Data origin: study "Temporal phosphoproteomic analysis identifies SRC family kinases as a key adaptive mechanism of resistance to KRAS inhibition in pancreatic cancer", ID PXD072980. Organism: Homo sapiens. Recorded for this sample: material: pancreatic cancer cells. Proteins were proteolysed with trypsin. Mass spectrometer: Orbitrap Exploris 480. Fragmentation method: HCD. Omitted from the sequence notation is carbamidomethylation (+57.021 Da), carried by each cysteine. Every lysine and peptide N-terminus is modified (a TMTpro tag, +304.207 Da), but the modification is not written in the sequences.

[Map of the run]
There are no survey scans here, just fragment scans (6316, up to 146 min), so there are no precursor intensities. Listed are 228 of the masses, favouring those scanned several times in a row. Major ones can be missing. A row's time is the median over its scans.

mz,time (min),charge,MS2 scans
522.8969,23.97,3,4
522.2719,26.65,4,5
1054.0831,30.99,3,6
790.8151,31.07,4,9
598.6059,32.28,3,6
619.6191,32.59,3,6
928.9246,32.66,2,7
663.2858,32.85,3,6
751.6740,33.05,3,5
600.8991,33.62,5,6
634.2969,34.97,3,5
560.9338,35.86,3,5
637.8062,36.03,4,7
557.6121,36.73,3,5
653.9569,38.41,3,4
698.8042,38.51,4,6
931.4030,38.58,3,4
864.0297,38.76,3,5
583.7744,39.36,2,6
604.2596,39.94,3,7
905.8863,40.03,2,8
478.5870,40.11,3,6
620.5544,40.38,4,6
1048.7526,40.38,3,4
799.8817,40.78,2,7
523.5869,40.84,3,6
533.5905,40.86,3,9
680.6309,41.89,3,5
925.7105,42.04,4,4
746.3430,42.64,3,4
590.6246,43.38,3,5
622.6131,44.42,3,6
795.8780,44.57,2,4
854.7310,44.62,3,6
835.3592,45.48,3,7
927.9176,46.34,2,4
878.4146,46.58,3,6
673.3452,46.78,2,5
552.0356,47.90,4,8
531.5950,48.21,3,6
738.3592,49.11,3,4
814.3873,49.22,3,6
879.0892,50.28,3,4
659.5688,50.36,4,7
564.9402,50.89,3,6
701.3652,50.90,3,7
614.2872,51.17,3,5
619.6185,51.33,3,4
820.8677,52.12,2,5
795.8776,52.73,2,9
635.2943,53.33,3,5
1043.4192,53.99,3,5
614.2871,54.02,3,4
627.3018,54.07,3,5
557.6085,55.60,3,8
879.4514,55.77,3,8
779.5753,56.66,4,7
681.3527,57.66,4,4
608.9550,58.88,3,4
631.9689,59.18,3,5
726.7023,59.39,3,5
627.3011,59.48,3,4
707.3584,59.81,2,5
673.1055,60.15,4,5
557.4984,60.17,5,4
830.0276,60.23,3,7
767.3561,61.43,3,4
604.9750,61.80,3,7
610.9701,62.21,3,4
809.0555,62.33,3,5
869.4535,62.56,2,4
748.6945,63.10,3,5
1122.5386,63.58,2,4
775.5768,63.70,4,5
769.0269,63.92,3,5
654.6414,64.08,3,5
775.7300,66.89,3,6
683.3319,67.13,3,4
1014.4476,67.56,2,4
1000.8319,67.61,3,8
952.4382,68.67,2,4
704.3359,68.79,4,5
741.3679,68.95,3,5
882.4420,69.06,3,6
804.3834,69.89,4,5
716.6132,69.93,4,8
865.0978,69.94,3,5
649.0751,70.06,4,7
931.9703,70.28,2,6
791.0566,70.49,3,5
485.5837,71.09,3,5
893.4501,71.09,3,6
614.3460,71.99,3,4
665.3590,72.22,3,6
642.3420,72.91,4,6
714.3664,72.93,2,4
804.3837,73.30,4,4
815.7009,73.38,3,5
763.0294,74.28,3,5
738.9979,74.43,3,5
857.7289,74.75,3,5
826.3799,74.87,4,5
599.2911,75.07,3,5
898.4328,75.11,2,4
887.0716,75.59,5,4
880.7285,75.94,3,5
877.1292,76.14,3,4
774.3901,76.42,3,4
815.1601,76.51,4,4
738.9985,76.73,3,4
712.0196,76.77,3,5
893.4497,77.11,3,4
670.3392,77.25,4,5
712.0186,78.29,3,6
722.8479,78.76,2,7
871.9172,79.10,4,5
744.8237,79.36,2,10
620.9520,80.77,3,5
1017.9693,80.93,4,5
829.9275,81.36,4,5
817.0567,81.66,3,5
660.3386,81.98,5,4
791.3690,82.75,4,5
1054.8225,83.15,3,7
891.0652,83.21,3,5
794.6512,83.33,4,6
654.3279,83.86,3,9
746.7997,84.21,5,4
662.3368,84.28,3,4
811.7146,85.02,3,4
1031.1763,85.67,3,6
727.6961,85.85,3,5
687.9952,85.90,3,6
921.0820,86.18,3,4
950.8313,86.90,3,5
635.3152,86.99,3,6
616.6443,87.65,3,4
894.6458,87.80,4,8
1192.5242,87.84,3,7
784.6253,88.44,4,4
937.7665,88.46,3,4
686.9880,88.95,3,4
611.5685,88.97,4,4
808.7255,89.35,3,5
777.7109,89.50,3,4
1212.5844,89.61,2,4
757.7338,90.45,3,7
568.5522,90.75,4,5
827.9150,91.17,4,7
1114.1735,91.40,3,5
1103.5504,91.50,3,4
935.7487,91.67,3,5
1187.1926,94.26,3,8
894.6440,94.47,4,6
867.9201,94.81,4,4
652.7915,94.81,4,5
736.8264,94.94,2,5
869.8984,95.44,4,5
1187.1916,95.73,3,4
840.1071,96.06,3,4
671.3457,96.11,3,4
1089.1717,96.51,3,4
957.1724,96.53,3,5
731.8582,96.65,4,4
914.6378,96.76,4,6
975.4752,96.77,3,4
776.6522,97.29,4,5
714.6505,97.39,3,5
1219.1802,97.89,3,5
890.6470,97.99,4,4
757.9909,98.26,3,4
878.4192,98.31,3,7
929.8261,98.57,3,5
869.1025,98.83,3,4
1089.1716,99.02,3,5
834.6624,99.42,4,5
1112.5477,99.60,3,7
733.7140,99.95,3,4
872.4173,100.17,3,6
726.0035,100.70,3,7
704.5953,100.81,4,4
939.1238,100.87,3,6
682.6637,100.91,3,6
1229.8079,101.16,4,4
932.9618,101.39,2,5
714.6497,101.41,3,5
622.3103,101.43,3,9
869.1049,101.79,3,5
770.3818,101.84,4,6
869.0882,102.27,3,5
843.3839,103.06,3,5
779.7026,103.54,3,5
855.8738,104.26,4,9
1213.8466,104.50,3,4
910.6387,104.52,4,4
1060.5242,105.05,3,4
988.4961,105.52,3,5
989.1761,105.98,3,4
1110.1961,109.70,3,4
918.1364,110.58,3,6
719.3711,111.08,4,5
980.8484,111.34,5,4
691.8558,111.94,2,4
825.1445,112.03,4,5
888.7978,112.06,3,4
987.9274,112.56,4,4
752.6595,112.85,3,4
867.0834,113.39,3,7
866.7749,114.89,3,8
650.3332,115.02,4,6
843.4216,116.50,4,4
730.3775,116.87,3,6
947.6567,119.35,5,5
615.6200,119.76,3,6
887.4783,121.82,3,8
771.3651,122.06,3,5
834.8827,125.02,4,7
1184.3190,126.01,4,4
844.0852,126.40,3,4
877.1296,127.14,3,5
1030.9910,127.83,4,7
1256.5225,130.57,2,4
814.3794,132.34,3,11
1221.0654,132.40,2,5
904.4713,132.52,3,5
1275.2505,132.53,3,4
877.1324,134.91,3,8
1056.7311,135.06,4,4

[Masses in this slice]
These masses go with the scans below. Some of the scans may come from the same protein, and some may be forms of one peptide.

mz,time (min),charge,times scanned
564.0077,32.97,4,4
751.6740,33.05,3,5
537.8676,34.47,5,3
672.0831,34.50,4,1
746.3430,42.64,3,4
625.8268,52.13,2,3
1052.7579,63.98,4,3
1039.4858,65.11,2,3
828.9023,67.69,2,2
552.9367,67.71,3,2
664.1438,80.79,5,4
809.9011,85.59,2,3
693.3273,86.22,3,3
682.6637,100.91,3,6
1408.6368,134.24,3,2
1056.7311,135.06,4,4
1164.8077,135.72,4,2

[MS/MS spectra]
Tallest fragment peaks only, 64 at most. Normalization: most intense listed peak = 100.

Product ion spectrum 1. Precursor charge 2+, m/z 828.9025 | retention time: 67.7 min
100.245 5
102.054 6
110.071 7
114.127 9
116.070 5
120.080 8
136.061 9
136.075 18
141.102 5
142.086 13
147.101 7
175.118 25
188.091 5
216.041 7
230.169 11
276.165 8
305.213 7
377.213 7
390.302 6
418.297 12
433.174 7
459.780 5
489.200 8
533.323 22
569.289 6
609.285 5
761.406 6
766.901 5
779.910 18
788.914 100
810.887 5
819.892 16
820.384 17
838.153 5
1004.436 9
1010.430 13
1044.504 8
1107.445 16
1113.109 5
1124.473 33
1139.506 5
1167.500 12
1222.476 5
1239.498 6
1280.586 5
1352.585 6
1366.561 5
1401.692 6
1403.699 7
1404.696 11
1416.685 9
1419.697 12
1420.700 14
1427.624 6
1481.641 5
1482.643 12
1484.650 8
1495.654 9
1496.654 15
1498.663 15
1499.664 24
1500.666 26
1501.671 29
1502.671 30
Candidate: LDNGGY[Phospho]YITTR [90%]; alternatively LDNGGYY[Phospho]ITTR [5%]
Source protein: Tyrosine-protein kinase Yes (YES1, P07947) (or a close relative)
What each peak is, assuming the first:
136.075  immonium Y
175.118  y1+
216.041  immonium Y(ph)
276.165  y2+
305.213  tag ion
377.213  y3+
390.302  a1+
418.297  b1+
533.323  b2+
761.406  b5+
779.910  prec-H3PO4++
819.892  prec-H2O++
820.384  prec-NH3++
1004.436  b6+
1010.430  y8+
1107.445  y9-NH3+
1124.473  y9+
1139.506  a7+
1167.500  b7+
1222.476  y10-NH3+
1239.498  y10+
1280.586  b8+

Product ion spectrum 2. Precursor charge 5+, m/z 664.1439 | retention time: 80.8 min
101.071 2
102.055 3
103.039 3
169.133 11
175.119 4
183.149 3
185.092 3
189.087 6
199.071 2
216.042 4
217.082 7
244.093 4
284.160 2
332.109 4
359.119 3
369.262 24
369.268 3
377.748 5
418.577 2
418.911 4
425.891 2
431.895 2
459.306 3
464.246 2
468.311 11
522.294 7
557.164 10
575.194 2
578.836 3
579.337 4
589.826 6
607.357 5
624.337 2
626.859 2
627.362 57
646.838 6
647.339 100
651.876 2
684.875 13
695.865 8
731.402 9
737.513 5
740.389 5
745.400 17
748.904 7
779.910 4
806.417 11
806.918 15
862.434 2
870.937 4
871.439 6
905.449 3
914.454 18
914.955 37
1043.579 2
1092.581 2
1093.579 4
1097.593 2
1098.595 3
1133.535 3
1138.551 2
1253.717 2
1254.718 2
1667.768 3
Candidate: KPTY[Phospho]DPVSEDQDPLSSDFKR [99%]
Source protein: Activated CDC42 kinase 1 (TNK2, Q07912)
What each peak is:
101.071  immonium Q
102.055  immonium E
175.119  y1+
189.087  int(SE-CO)
199.071  int(SE-H2O)
216.042  immonium Y(ph)
217.082  int(SE)
244.093  int(DQ)
284.160  int(PVS)
332.109  int(SED)
359.119  int(DQD)
369.262  b1++
377.748  y3++
418.577  y8+++
459.306  b3-H2O++
468.311  b3++
522.294  y6++
557.164  int(PTY[Phospho]D)
578.836  y7++
579.337  y7++ M+1
589.826  b4++
627.362  y8++
647.339  b5++
684.875  y9++
695.865  b6++
737.513  b1+
740.389  y10-NH3++
745.400  b7++
748.904  y10++
779.910  b8-H2O++
806.417  y11++
806.918  y11++ M+1
862.434  y12-NH3++
870.937  y12++
871.439  y12++ M+1
905.449  y13-H2O++
914.454  y13++
914.955  y13++ M+1
1043.579  y6+
1253.717  y8+
1254.718  y8+ M+1

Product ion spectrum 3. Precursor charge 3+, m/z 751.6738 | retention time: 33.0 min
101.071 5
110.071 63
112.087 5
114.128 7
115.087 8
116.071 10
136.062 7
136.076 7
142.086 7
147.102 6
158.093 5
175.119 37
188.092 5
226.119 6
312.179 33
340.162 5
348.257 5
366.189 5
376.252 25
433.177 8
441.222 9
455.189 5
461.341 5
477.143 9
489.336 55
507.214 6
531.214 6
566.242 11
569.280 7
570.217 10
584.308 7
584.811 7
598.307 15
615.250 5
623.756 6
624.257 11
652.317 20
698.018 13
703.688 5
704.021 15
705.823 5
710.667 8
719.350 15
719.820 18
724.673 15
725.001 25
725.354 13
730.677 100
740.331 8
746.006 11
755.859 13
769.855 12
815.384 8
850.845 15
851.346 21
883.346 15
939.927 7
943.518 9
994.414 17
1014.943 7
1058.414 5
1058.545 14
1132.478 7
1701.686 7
Candidate: ALPQNDDHY[Phospho]VM[Oxidation]QEHR [99%]
Source protein: Activated CDC42 kinase 1 (TNK2, Q07912)
What each peak is:
101.071  immonium Q
110.071  immonium H
112.087  immonium R-NH3
136.076  immonium Y
158.093  y1-NH3+
175.119  y1+
312.179  y2+
340.162  int(PQN)
348.257  a1+
376.252  b1+
441.222  y3+
455.189  int(PQND)
461.341  a2+
489.336  b2+
569.280  y4+
570.217  int(PQNDD)
598.307  b8++
652.317  y5-CH4SO+
719.820  b9++
746.006  prec-NH3+++
815.384  y6+
943.518  b6+
994.414  y7-CH4SO+
1058.414  y7+
1058.545  b7+

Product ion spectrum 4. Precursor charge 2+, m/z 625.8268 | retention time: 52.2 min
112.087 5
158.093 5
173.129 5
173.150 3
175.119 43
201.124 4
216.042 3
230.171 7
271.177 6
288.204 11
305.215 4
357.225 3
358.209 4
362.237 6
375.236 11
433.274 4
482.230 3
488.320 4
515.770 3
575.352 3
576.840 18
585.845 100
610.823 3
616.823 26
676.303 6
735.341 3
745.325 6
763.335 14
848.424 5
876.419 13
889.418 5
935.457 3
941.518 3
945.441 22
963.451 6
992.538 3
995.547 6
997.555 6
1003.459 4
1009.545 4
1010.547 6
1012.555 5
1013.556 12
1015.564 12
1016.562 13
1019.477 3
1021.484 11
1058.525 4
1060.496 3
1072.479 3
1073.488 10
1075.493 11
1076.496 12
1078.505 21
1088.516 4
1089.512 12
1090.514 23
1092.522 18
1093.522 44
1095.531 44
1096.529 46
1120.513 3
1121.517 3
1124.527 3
Candidate: GAY[Phospho]SLSIR [99%]
Source protein: Tyrosine-protein kinase Yes (YES1, P07947) (or a close relative)
What each peak is:
112.087  immonium R-NH3
158.093  y1-NH3+
175.119  y1+
216.042  immonium Y(ph)
271.177  y2-NH3+
288.204  y2+
305.215  tag ion
357.225  y3-H2O+
358.209  y3-NH3+
362.237  b1+
375.236  y3+
433.274  b2+
488.320  y4+
575.352  y5+
576.840  prec-H3PO4++
616.823  prec-H2O++
676.303  b3+
735.341  a4+
745.325  b4-H2O+
763.335  b4+
848.424  a5+
876.419  b5+
889.418  y7+
935.457  a6+
945.441  b6-H2O+
963.451  b6+
1058.525  b7-H2O+

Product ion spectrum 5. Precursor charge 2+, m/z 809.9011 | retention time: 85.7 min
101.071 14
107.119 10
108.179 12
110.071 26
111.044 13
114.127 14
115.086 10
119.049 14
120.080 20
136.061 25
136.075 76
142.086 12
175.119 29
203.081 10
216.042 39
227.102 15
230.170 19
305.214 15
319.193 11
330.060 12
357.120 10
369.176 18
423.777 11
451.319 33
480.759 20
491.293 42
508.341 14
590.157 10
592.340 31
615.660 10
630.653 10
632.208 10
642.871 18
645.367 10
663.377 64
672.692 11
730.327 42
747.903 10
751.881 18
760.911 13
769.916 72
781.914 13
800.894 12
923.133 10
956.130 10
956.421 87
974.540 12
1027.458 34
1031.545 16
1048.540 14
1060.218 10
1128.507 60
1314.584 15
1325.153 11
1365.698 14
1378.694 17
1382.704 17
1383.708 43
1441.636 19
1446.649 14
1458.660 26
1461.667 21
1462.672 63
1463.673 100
Candidate: WTAPEAALY[Phospho]GR [98%]
Source protein: Tyrosine-protein kinase Yes (YES1, P07947) (or a close relative)
What each peak is:
136.075  immonium Y
175.119  y1+
216.042  immonium Y(ph)
305.214  tag ion
369.176  int(APEA)
491.293  b1+
592.340  b2+
645.367  b3-H2O+
663.377  b3+
730.327  y6+
760.911  prec-H3PO4++
800.894  prec-H2O++
956.421  y8+
1027.458  y9+
1031.545  b7+
1128.507  y10+

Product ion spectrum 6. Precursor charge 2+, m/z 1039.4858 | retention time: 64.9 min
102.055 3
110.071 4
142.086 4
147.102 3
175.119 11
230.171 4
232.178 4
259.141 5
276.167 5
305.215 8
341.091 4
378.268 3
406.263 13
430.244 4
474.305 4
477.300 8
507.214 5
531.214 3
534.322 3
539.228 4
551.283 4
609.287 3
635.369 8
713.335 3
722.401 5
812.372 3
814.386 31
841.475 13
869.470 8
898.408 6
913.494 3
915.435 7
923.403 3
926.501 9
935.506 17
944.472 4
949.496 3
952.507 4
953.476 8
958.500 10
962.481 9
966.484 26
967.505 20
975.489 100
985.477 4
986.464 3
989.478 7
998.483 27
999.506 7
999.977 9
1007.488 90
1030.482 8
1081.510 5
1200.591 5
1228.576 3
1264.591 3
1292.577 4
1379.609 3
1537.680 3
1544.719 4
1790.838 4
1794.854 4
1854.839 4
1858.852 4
Candidate: TAGTSFM[Oxidation]M[Oxidation]TPY[Phospho]VVTR [99%]
Source protein: Mitogen-activated protein kinase 8 (MAPK8, P45983) (or a close relative)
What each peak is:
175.119  y1+
259.141  y2-NH3+
276.167  y2+
305.215  tag ion
378.268  a1+
406.263  b1+
474.305  y4+
477.300  b2+
534.322  b3+
539.228  int(PY[Phospho]VV)
635.369  b4+
722.401  b5+
814.386  y6+
841.475  a6+
869.470  b6+
898.408  y7-NH3+
915.435  y7+
952.507  b7-CH4SO+
1007.488  prec-CH4SO++
1030.482  prec-H2O++
1200.591  b9-CH4SO+
1264.591  b9+
1292.577  y10-CH4SO+
1379.609  y11-CH4SO+
1537.680  y13-CH4SO+

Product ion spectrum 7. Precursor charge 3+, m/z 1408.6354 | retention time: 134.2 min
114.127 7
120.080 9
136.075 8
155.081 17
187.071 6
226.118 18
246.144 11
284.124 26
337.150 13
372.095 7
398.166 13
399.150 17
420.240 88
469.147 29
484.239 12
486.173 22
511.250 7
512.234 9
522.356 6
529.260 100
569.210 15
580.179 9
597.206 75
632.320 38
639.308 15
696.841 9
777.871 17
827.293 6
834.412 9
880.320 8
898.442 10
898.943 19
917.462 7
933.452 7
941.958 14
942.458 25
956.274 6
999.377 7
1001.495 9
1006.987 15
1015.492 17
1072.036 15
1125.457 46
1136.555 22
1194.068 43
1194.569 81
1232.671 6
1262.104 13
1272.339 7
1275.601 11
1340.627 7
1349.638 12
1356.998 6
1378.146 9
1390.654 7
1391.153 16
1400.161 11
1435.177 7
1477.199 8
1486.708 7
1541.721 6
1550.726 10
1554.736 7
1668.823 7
Candidate: DPDERPTFEYIQSFLEDYFTATEPQY[Phospho]QPGENL [99%]
Source protein: Tyrosine-protein kinase Yes (YES1, P07947)
What each peak is:
120.080  immonium F
136.075  immonium Y
155.081  int(PG)
187.071  int(GE)
226.118  int(PQ)
246.144  y2+
284.124  int(PGE)
372.095  int(QY[Phospho])
398.166  int(PGEN)
420.240  b1+
469.147  int(PQY[Phospho])
511.250  y5-H2O+
512.234  y5-NH3+
529.260  y5+
597.206  int(PQY[Phospho]Q)
632.320  b3+
639.308  y6-H2O+
777.871  b10++
834.412  b11++
898.442  b12++
898.943  b12++ M+1
917.462  b5+
933.452  b13-NH3++
941.958  b13++
942.458  b13++ M+1
1006.987  b14-NH3++
1015.492  b14++
1072.036  b15++
1125.457  y9+
1136.555  b16++
1194.068  b17++
1194.569  b17++ M+1
1275.601  b18++
1340.627  b19-NH3++
1390.654  b20-H2O++
1391.153  b20-NH3++
1435.177  b21++
1477.199  b22-NH3++
1541.721  b23-NH3++
1554.736  b10+

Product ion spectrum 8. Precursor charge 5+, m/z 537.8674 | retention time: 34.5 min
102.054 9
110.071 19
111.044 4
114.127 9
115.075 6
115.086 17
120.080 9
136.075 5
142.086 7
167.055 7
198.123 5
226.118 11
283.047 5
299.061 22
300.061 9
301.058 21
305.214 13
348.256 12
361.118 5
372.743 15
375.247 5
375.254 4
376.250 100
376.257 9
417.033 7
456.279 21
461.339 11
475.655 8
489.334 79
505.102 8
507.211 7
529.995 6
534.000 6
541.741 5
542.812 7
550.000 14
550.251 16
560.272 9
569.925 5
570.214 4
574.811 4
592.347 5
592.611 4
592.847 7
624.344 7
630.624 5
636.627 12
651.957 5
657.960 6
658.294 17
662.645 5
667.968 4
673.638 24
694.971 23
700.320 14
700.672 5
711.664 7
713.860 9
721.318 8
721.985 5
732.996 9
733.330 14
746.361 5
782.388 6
Candidate: ALPQNDDHY[Phospho]VM[Oxidation]QEHRK [90%]
Source protein: Activated CDC42 kinase 1 (TNK2, Q07912)
What each peak is:
102.054  immonium E
110.071  immonium H
136.075  immonium Y
305.214  tag ion
348.256  a1+
372.743  y3++
376.250  b1+
461.339  a2+
489.334  b2+
542.812  y6-CH4SO++
570.214  int(PQNDD)
574.811  y6++
592.347  y7-CH4SO++
592.847  y7-CH4SO++ M+1
624.344  y7++
657.960  y12+++
732.996  y14+++
733.330  y14+++ M+1

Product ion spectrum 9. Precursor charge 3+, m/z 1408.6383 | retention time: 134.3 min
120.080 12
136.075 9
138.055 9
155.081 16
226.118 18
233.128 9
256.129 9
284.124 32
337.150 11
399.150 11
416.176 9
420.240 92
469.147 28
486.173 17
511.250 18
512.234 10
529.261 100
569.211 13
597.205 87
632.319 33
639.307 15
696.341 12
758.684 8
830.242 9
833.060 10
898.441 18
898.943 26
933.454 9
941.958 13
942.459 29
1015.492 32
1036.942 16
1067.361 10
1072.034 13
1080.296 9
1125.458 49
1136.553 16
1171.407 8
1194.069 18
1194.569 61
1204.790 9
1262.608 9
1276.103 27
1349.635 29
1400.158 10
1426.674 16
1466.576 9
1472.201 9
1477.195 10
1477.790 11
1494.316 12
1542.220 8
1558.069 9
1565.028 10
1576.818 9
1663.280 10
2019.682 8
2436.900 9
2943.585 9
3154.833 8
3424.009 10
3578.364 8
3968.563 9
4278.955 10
Same precursor as scan 7 and at about the same time. The peaks in common include that scan's b12++, b13++, b14++, b15++, b16++, b17++, y5+ and y9+.
Candidate: DPDERPTFEYIQSFLEDYFTATEPQY[Phospho]QPGENL [90%]
Source protein: Tyrosine-protein kinase Yes (YES1, P07947)
What each peak is:
120.080  immonium F
136.075  immonium Y
155.081  int(PG)
226.118  int(PQ)
284.124  int(PGE)
420.240  b1+
469.147  int(PQY[Phospho])
511.250  y5-H2O+
512.234  y5-NH3+
529.261  y5+
597.205  int(PQY[Phospho]Q)
632.319  b3+
639.307  y6-H2O+
696.341  b9++
898.441  b12++
898.943  b12++ M+1
941.958  b13++
942.459  b13++ M+1
1015.492  b14++
1072.034  b15++
1125.458  y9+
1136.553  b16++
1194.069  b17++
1426.674  b21-NH3++
1477.195  b22-NH3++

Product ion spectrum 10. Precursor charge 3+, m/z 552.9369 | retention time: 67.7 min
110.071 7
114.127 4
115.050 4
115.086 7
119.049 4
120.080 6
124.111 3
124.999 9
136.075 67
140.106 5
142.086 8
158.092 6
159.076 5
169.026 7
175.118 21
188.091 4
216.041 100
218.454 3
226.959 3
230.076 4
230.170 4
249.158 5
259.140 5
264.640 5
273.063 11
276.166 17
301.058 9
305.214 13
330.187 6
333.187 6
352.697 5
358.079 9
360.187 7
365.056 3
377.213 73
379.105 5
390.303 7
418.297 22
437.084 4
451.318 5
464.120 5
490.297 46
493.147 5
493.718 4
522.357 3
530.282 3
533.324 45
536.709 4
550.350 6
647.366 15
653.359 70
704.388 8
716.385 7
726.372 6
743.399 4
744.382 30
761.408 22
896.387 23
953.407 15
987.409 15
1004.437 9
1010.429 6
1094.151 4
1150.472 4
Same neutral mass as scan 1, in a different charge state and at about the same time. Shared peaks include scan 1's b1+, b2+, b5+, b6+, y1+, y2+, y3+ and y8+.
Candidate: LDNGGY[Phospho]YITTR [99%]
Source protein: Tyrosine-protein kinase Yes (YES1, P07947) (or a close relative)
What each peak is:
115.050  int(GG)
136.075  immonium Y
158.092  y1-NH3+
175.118  y1+
216.041  immonium Y(ph)
230.076  int(DN)
259.140  y2-NH3+
273.063  int(GY[Phospho]-CO)
276.166  y2+
301.058  int(GY[Phospho])
305.214  tag ion
358.079  int(GGY[Phospho])
360.187  y3-NH3+
377.213  y3+
390.303  a1+
418.297  b1+
464.120  int(GY[Phospho]Y)
490.297  y4+
533.324  b2+
647.366  b3+
653.359  y5+
704.388  b4+
743.399  b5-H2O+
744.382  b5-NH3+
761.408  b5+
896.387  y6+
953.407  y7+
987.409  b6-NH3+
1004.437  b6+
1010.429  y8+
1150.472  b7-NH3+

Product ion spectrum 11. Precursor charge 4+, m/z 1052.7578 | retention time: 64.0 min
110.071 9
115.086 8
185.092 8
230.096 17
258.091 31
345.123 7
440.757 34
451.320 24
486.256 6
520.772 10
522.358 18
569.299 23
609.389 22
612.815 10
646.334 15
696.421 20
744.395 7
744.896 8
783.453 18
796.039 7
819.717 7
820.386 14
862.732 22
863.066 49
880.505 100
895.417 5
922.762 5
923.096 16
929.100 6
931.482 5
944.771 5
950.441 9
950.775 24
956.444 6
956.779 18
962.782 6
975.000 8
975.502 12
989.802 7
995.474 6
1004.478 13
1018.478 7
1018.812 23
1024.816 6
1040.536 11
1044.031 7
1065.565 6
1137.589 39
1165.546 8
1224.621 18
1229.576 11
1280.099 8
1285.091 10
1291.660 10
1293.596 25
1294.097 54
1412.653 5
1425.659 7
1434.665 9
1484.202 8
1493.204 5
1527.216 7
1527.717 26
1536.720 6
Candidate: YRPENTPEPVSTSVSHY[Phospho]GAEPTTVSPCPSSSAK [90%]
Source protein: Tyrosine-protein kinase Yes (YES1, P07947)
What each peak is:
110.071  immonium H
185.092  int(SP)
230.096  int(PC-CO)
258.091  int(PC)
345.123  int(SPC)
440.757  y6++
451.320  y1+
486.256  int(PTTVS)
520.772  y7++
522.358  y2+
569.299  y8++
609.389  y3+
612.815  y9++
646.334  b8++
696.421  y4+
744.395  b10++
744.896  b10++ M+1
783.453  y5+
796.039  b18+++
819.717  b19+++
862.732  b20+++
863.066  b20+++ M+1
880.505  y6+
931.482  b14++
975.000  b15++
975.502  b15++ M+1
995.474  b24+++
1040.536  y7+
1065.565  b6+
1137.589  y8+
1224.621  y9+
1285.091  b20-NH3++
1291.660  b8+
1293.596  b20++
1294.097  b20++ M+1
1434.665  b23-NH3++
1484.202  b24-NH3++
1527.216  b25-H2O++
1527.717  b25-NH3++

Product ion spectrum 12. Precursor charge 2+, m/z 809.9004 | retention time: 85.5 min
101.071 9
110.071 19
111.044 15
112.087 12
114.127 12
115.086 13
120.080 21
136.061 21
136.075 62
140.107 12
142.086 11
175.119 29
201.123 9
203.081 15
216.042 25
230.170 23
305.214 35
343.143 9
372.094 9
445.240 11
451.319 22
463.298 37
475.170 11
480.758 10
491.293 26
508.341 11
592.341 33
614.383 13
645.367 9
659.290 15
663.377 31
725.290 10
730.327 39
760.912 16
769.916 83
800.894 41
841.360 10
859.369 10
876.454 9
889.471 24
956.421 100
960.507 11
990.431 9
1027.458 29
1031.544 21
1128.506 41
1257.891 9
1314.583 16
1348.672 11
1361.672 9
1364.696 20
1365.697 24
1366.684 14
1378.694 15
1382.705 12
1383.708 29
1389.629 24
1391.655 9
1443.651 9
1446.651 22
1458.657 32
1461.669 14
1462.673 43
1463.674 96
The same precursor as scan 5 and at about the same time. The peaks in common include scan 5's b2+, b3+, b7+, y1+, y6+, y8+, y9+ and y10+.
Candidate: WTAPEAALY[Phospho]GR [99%]
Source protein: Tyrosine-protein kinase Yes (YES1, P07947) (or a close relative)
What each peak is:
112.087  immonium R-NH3
136.075  immonium Y
175.119  y1+
216.042  immonium Y(ph)
305.214  tag ion
463.298  a1+
475.170  y3+
491.293  b1+
592.341  b2+
645.367  b3-H2O+
659.290  y5+
663.377  b3+
725.290  int(PEAALY[Phospho])
730.327  y6+
760.912  prec-H3PO4++
800.894  prec-H2O++
841.360  y7-H2O+
859.369  y7+
889.471  b5+
956.421  y8+
960.507  b6+
1027.458  y9+
1031.544  b7+
1128.506  y10+

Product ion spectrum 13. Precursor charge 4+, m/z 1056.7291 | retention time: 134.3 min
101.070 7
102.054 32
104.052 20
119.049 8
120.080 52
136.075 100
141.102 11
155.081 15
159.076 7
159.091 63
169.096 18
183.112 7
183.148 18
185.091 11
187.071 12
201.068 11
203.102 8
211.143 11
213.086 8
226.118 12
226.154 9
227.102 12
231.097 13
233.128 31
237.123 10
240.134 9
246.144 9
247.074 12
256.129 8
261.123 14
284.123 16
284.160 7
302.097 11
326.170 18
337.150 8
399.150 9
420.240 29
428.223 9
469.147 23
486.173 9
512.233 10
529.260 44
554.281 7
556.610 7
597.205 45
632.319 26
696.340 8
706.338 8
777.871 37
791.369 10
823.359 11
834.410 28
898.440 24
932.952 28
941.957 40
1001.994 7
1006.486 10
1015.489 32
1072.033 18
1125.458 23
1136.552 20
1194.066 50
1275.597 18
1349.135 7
The same neutral mass as scan 7, at another charge and at about the same time. Recurring here: that scan's b14++, b15++, b16++, b17++, b18++, y2+, y5+ and y9+.
Candidate: DPDERPTFEYIQSFLEDYFTATEPQY[Phospho]QPGENL [99%]
Source protein: Tyrosine-protein kinase Yes (YES1, P07947)
What each peak is:
101.070  immonium Q
102.054  immonium E
120.080  immonium F
136.075  immonium Y
155.081  int(PG)
159.076  int(GE-CO)
185.091  int(PD-CO)
187.071  int(GE)
203.102  int(TE-CO)
213.086  int(PD)
226.118  int(PQ)
227.102  int(EP)
231.097  int(TE)
246.144  y2+
284.123  int(PGE)
420.240  b1+
469.147  int(PQY[Phospho])
512.233  y5-NH3+
529.260  y5+
597.205  int(PQY[Phospho]Q)
632.319  b3+
696.340  b9++
777.871  b10++
834.410  b11++
898.440  b12++
932.952  b13-H2O++
941.957  b13++
1006.486  b14-H2O++
1015.489  b14++
1072.033  b15++
1125.458  y9+
1136.552  b16++
1194.066  b17++
1275.597  b18++
1349.135  b19++

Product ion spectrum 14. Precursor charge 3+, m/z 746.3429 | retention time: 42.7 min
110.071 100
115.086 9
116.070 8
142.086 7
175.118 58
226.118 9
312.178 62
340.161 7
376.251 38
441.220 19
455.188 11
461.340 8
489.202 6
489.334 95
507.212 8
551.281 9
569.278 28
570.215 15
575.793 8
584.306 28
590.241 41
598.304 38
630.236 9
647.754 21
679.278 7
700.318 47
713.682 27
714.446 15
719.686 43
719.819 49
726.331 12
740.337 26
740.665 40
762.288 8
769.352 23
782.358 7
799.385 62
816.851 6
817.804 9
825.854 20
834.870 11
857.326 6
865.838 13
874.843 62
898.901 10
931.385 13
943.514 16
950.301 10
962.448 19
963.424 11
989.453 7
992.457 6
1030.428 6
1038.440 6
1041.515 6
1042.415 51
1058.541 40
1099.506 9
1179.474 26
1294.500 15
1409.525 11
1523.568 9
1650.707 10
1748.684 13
Against scan 3, this peptide measures about 15.99 Da lighter. Recurring here: that scan's b6+, b7+, b8++, b9++, y1+, y2+, y3+ and y4+. Shifted by that mass: scan 3's y6+ to 799.385, y7+ to 1042.415.
Candidate: ALPQNDDHY[Phospho]VMQEHR [99%]
Source protein: Activated CDC42 kinase 1 (TNK2, Q07912)
What each peak is:
110.071  immonium H
175.118  y1+
226.118  int(PQ)
312.178  y2+
340.161  int(PQN)
376.251  b1+
441.220  y3+
455.188  int(PQND)
461.340  a2+
489.334  b2+
569.278  y4+
570.215  int(PQNDD)
590.241  y8++
598.304  b8++
647.754  y9++
700.318  y5+
713.682  prec-H3PO4+++
714.446  b4+
719.819  b9++
740.337  prec-H2O+++
740.665  prec-NH3+++
762.288  y11++
769.352  b10++
782.358  y6-NH3+
799.385  y6+
817.804  y12-NH3++
834.870  b11++
865.838  y13-H2O++
874.843  y13++
898.901  b12++
931.385  y14++
943.514  b6+
963.424  b13++
1041.515  b7-NH3+
1042.415  y7+
1058.541  b7+
1179.474  y8+
1294.500  y9+
1409.525  y10+
1523.568  y11+
1748.684  y13+

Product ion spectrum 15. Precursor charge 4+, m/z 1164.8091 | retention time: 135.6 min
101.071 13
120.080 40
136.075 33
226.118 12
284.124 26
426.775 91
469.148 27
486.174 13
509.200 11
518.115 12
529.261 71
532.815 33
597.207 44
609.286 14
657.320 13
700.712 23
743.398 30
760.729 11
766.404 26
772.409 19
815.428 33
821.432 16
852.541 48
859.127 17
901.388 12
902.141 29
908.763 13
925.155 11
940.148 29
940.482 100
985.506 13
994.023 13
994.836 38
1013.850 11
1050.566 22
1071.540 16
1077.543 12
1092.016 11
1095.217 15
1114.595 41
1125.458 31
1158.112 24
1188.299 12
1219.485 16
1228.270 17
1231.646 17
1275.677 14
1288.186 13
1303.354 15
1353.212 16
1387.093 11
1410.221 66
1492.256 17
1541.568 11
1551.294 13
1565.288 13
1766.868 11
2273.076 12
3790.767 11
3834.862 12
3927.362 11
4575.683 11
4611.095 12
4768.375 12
Relative to scan 9, this peptide measures about 432.31 Da heavier. The peaks in common include that scan's y5+ and y9+. Shifted by that mass, divided by the ion's charge: that scan's b1+ to 852.541 (b2+ here), b12++ to 1114.595 (b13++ here), b13++ to 1158.112 (b14++ here), b14++ to 1231.646 (b15++ here), b15++ to 1288.186 (b16++ here).
Candidate: KDPDERPTFEYIQSFLEDYFTATEPQY[Phospho]QPGENL [99%]
Source protein: Tyrosine-protein kinase Yes (YES1, P07947)
What each peak is:
101.071  immonium Q
120.080  immonium F
136.075  immonium Y
226.118  int(PQ)
284.124  int(PGE)
426.775  b2++
469.148  int(PQY[Phospho])
529.261  y5+
532.815  b4++
597.207  int(PQY[Phospho]Q)
657.320  y6+
700.712  b12+++
743.398  b13+++
772.409  b14+++
821.432  b15+++
852.541  b2+
859.127  b16+++
902.141  b17+++
940.482  b18+++
985.506  b11-NH3++
994.023  b11++
994.836  b19+++
1050.566  b12++
1077.543  b21+++
1114.595  b13++
1125.458  y9+
1158.112  b14++
1231.646  b15++
1288.186  b16++
1410.221  b18++
1565.288  b20++

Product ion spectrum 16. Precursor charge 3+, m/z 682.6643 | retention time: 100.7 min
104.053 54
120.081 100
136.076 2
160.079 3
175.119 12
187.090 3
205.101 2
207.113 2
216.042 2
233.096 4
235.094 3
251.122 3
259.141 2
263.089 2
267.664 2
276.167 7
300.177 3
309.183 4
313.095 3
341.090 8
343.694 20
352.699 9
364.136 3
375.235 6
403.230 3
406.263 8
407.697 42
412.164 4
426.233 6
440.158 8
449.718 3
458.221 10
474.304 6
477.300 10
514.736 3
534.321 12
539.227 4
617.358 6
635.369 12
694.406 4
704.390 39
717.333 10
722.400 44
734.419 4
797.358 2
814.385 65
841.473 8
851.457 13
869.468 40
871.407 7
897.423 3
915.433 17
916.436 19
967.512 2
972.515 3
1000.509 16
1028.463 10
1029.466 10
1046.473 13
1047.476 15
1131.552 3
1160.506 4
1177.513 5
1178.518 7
Against scan 6, the neutral mass is about 31.99 Da lighter. The peaks in common include scan 6's b4+, b5+, b6+, y1+, y2+, y4+, y6+ and y7+.
Candidate: TAGTSFMMTPY[Phospho]VVTR [99%]
Source protein: Mitogen-activated protein kinase 8 (MAPK8, P45983) (or a close relative)
What each peak is:
104.053  immonium M
120.081  immonium F
136.076  immonium Y
175.119  y1+
205.101  int(MT-CO)
216.042  immonium Y(ph)
233.096  int(MT)
235.094  int(MM-CO)
259.141  y2-NH3+
263.089  int(MM)
276.167  y2+
313.095  int(PY[Phospho]-CO)
341.090  int(PY[Phospho])
364.136  int(MMT)
375.235  y3+
406.263  b1+
407.697  y6++
440.158  int(PY[Phospho]V)
458.221  y7++
474.304  y4+
477.300  b2+
514.736  y8-H2O++
534.321  b3+
539.227  int(PY[Phospho]VV)
617.358  b4-H2O+
635.369  b4+
694.406  a5+
704.390  b5-H2O+
717.333  y5+
722.400  b5+
797.358  y6-NH3+
814.385  y6+
841.473  a6+
851.457  b6-H2O+
869.468  b6+
897.423  y7-H2O+
915.433  y7+
916.436  y7+ M+1
972.515  a7+
1000.509  b7+
1028.463  y8-H2O+
1029.466  y8-H2O+ M+1
1046.473  y8+
1047.476  y8+ M+1
1131.552  b8+
1177.513  y9+

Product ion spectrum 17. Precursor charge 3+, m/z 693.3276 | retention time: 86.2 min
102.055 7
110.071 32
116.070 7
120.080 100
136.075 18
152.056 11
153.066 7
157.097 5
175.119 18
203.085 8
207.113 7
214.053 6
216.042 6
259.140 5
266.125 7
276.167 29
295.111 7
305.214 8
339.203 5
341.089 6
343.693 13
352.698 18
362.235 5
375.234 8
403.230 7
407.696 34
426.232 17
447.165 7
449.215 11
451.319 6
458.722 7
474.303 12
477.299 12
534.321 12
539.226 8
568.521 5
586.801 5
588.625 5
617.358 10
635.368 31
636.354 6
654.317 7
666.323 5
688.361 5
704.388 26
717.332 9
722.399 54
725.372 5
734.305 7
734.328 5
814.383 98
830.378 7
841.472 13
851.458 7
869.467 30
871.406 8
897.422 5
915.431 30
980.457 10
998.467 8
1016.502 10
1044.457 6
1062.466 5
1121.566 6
Same neutral mass as scan 6, at another charge, but 21 min later. The peaks in common include that scan's b4+, b5+, b6+, y1+, y2+, y4+, y6+ and y7+.
Candidate: TAGTSFM[Oxidation]M[Oxidation]TPY[Phospho]VVTR [99%]
Source protein: Mitogen-activated protein kinase 8 (MAPK8, P45983) (or a close relative)
What each peak is:
120.080  immonium F
136.075  immonium Y
175.119  y1+
216.042  immonium Y(ph)
259.140  y2-NH3+
276.167  y2+
295.111  int(FM[Oxidation])
305.214  tag ion
341.089  int(PY[Phospho])
375.234  y3+
407.696  y6++
449.215  y7-H2O++
474.303  y4+
477.299  b2+
534.321  b3+
539.226  int(PY[Phospho]VV)
617.358  b4-H2O+
635.368  b4+
704.388  b5-H2O+
717.332  y5+
722.399  b5+
814.383  y6+
841.472  a6+
851.458  b6-H2O+
869.467  b6+
897.422  y7-H2O+
915.431  y7+
998.467  y8-CH4SO+
1016.502  b7+
1044.457  y8-H2O+
1062.466  y8+

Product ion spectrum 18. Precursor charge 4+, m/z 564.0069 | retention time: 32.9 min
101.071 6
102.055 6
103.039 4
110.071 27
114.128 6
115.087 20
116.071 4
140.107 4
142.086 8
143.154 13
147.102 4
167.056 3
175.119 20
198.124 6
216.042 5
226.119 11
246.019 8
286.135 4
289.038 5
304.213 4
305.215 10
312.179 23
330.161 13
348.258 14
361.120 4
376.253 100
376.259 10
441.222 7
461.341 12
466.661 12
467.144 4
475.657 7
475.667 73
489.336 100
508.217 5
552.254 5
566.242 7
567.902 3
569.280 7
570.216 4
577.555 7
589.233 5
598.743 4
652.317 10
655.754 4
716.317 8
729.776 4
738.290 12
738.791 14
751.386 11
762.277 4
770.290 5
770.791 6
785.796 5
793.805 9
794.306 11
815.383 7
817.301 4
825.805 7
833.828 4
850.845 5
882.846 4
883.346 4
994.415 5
Same neutral mass as scan 3, in a different charge state and at about the same time. The peaks in common include that scan's b1+, b2+, y1+, y2+, y3+, y4+ and y6+.
Candidate: ALPQNDDHY[Phospho]VM[Oxidation]QEHR [99%]
Source protein: Activated CDC42 kinase 1 (TNK2, Q07912)
What each peak is:
101.071  immonium Q
102.055  immonium E
110.071  immonium H
175.119  y1+
198.124  int(PQ-CO)
216.042  immonium Y(ph)
226.119  int(PQ)
305.215  tag ion
312.179  y2+
348.258  a1+
376.253  b1+
441.222  y3+
461.341  a2+
489.336  b2+
552.254  y4-NH3+
569.280  y4+
570.216  int(PQNDD)
589.233  y8-H2O++
652.317  y5-CH4SO+
655.754  y9++
716.317  y5+
738.290  y11-CH4SO++
738.791  y11-CH4SO++ M+1
751.386  y6-CH4SO+
770.290  y11++
770.791  y11++ M+1
815.383  y6+
825.805  y12-NH3++
850.845  y13-CH4SO++
882.846  y13++
883.346  y13++ M+1
994.415  y7-CH4SO+

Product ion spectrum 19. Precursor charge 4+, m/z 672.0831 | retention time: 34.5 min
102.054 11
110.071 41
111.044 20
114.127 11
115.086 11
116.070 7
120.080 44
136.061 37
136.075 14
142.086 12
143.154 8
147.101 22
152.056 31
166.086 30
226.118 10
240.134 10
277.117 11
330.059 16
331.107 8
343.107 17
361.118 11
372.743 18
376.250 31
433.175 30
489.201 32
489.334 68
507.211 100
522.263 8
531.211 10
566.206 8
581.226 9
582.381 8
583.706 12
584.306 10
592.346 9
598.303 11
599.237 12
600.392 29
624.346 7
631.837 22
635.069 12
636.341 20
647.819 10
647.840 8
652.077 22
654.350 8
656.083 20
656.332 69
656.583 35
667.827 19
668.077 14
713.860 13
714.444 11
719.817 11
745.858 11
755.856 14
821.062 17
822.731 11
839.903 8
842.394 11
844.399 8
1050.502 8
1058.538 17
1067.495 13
Same neutral mass as scan 8, at another charge and at about the same time. Shared peaks include that scan's b1+, b2+, y3++ and y7++.
Candidate: ALPQNDDHY[Phospho]VM[Oxidation]QEHRK [90%]
Source protein: Activated CDC42 kinase 1 (TNK2, Q07912)
What each peak is:
102.054  immonium E
110.071  immonium H
136.075  immonium Y
372.743  y3++
376.250  b1+
489.334  b2+
592.346  y7-CH4SO++
598.303  b8++
624.346  y7++
656.083  prec-CH4SO++++
667.827  prec-NH3++++
668.077  prec-NH3++++ M+1
713.860  y8-CH4SO++
714.444  b4+
719.817  b9++
745.858  y8++
1058.538  b7+

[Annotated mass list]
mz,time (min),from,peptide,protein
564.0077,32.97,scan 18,ALPQNDDHY[Phospho]VM[Oxidation]QEHR,TNK2
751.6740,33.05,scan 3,ALPQNDDHY[Phospho]VM[Oxidation]QEHR,TNK2
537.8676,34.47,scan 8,ALPQNDDHY[Phospho]VM[Oxidation]QEHRK,TNK2
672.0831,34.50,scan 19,ALPQNDDHY[Phospho]VM[Oxidation]QEHRK,TNK2
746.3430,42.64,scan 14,ALPQNDDHY[Phospho]VMQEHR,TNK2
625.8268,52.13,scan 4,GAY[Phospho]SLSIR,YES1 (or a close relative)
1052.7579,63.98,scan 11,YRPENTPEPVSTSVSHY[Phospho]GAEPTTVSPCPSSSAK,YES1
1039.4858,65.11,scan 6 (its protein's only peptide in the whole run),TAGTSFM[Oxidation]M[Oxidation]TPY[Phospho]VVTR,MAPK8 (or a close relative) (rests on one peptide)
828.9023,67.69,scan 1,LDNGGY[Phospho]YITTR (site uncertain),YES1 (or a close relative)
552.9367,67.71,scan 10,LDNGGY[Phospho]YITTR,YES1 (or a close relative)
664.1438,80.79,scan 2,KPTY[Phospho]DPVSEDQDPLSSDFKR,TNK2
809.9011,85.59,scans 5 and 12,WTAPEAALY[Phospho]GR,YES1 (or a close relative)
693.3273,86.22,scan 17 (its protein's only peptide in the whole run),TAGTSFM[Oxidation]M[Oxidation]TPY[Phospho]VVTR,MAPK8 (or a close relative) (rests on one peptide)
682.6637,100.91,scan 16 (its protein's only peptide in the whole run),TAGTSFMMTPY[Phospho]VVTR,MAPK8 (or a close relative) (rests on one peptide)
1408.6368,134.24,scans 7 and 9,DPDERPTFEYIQSFLEDYFTATEPQY[Phospho]QPGENL,YES1
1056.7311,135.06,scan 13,DPDERPTFEYIQSFLEDYFTATEPQY[Phospho]QPGENL,YES1
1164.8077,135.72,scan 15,KDPDERPTFEYIQSFLEDYFTATEPQY[Phospho]QPGENL,YES1

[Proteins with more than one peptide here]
- Scans 1, 4, 5, 7, 9, 10, 11, 12, 13 and 15: 6 peptides of Tyrosine-protein kinase Yes (YES1, P07947). These scans cover residues 16-48, 192-199, 217-227, 438-448 and 511-543 of its 543 residues. 3 of the peptides could also come from a close relative.
- Scans 2, 3, 8, 14, 18 and 19: 3 peptides of Activated CDC42 kinase 1 (TNK2, Q07912). These scans cover residues 276-291 and 515-534 of its 1038 residues.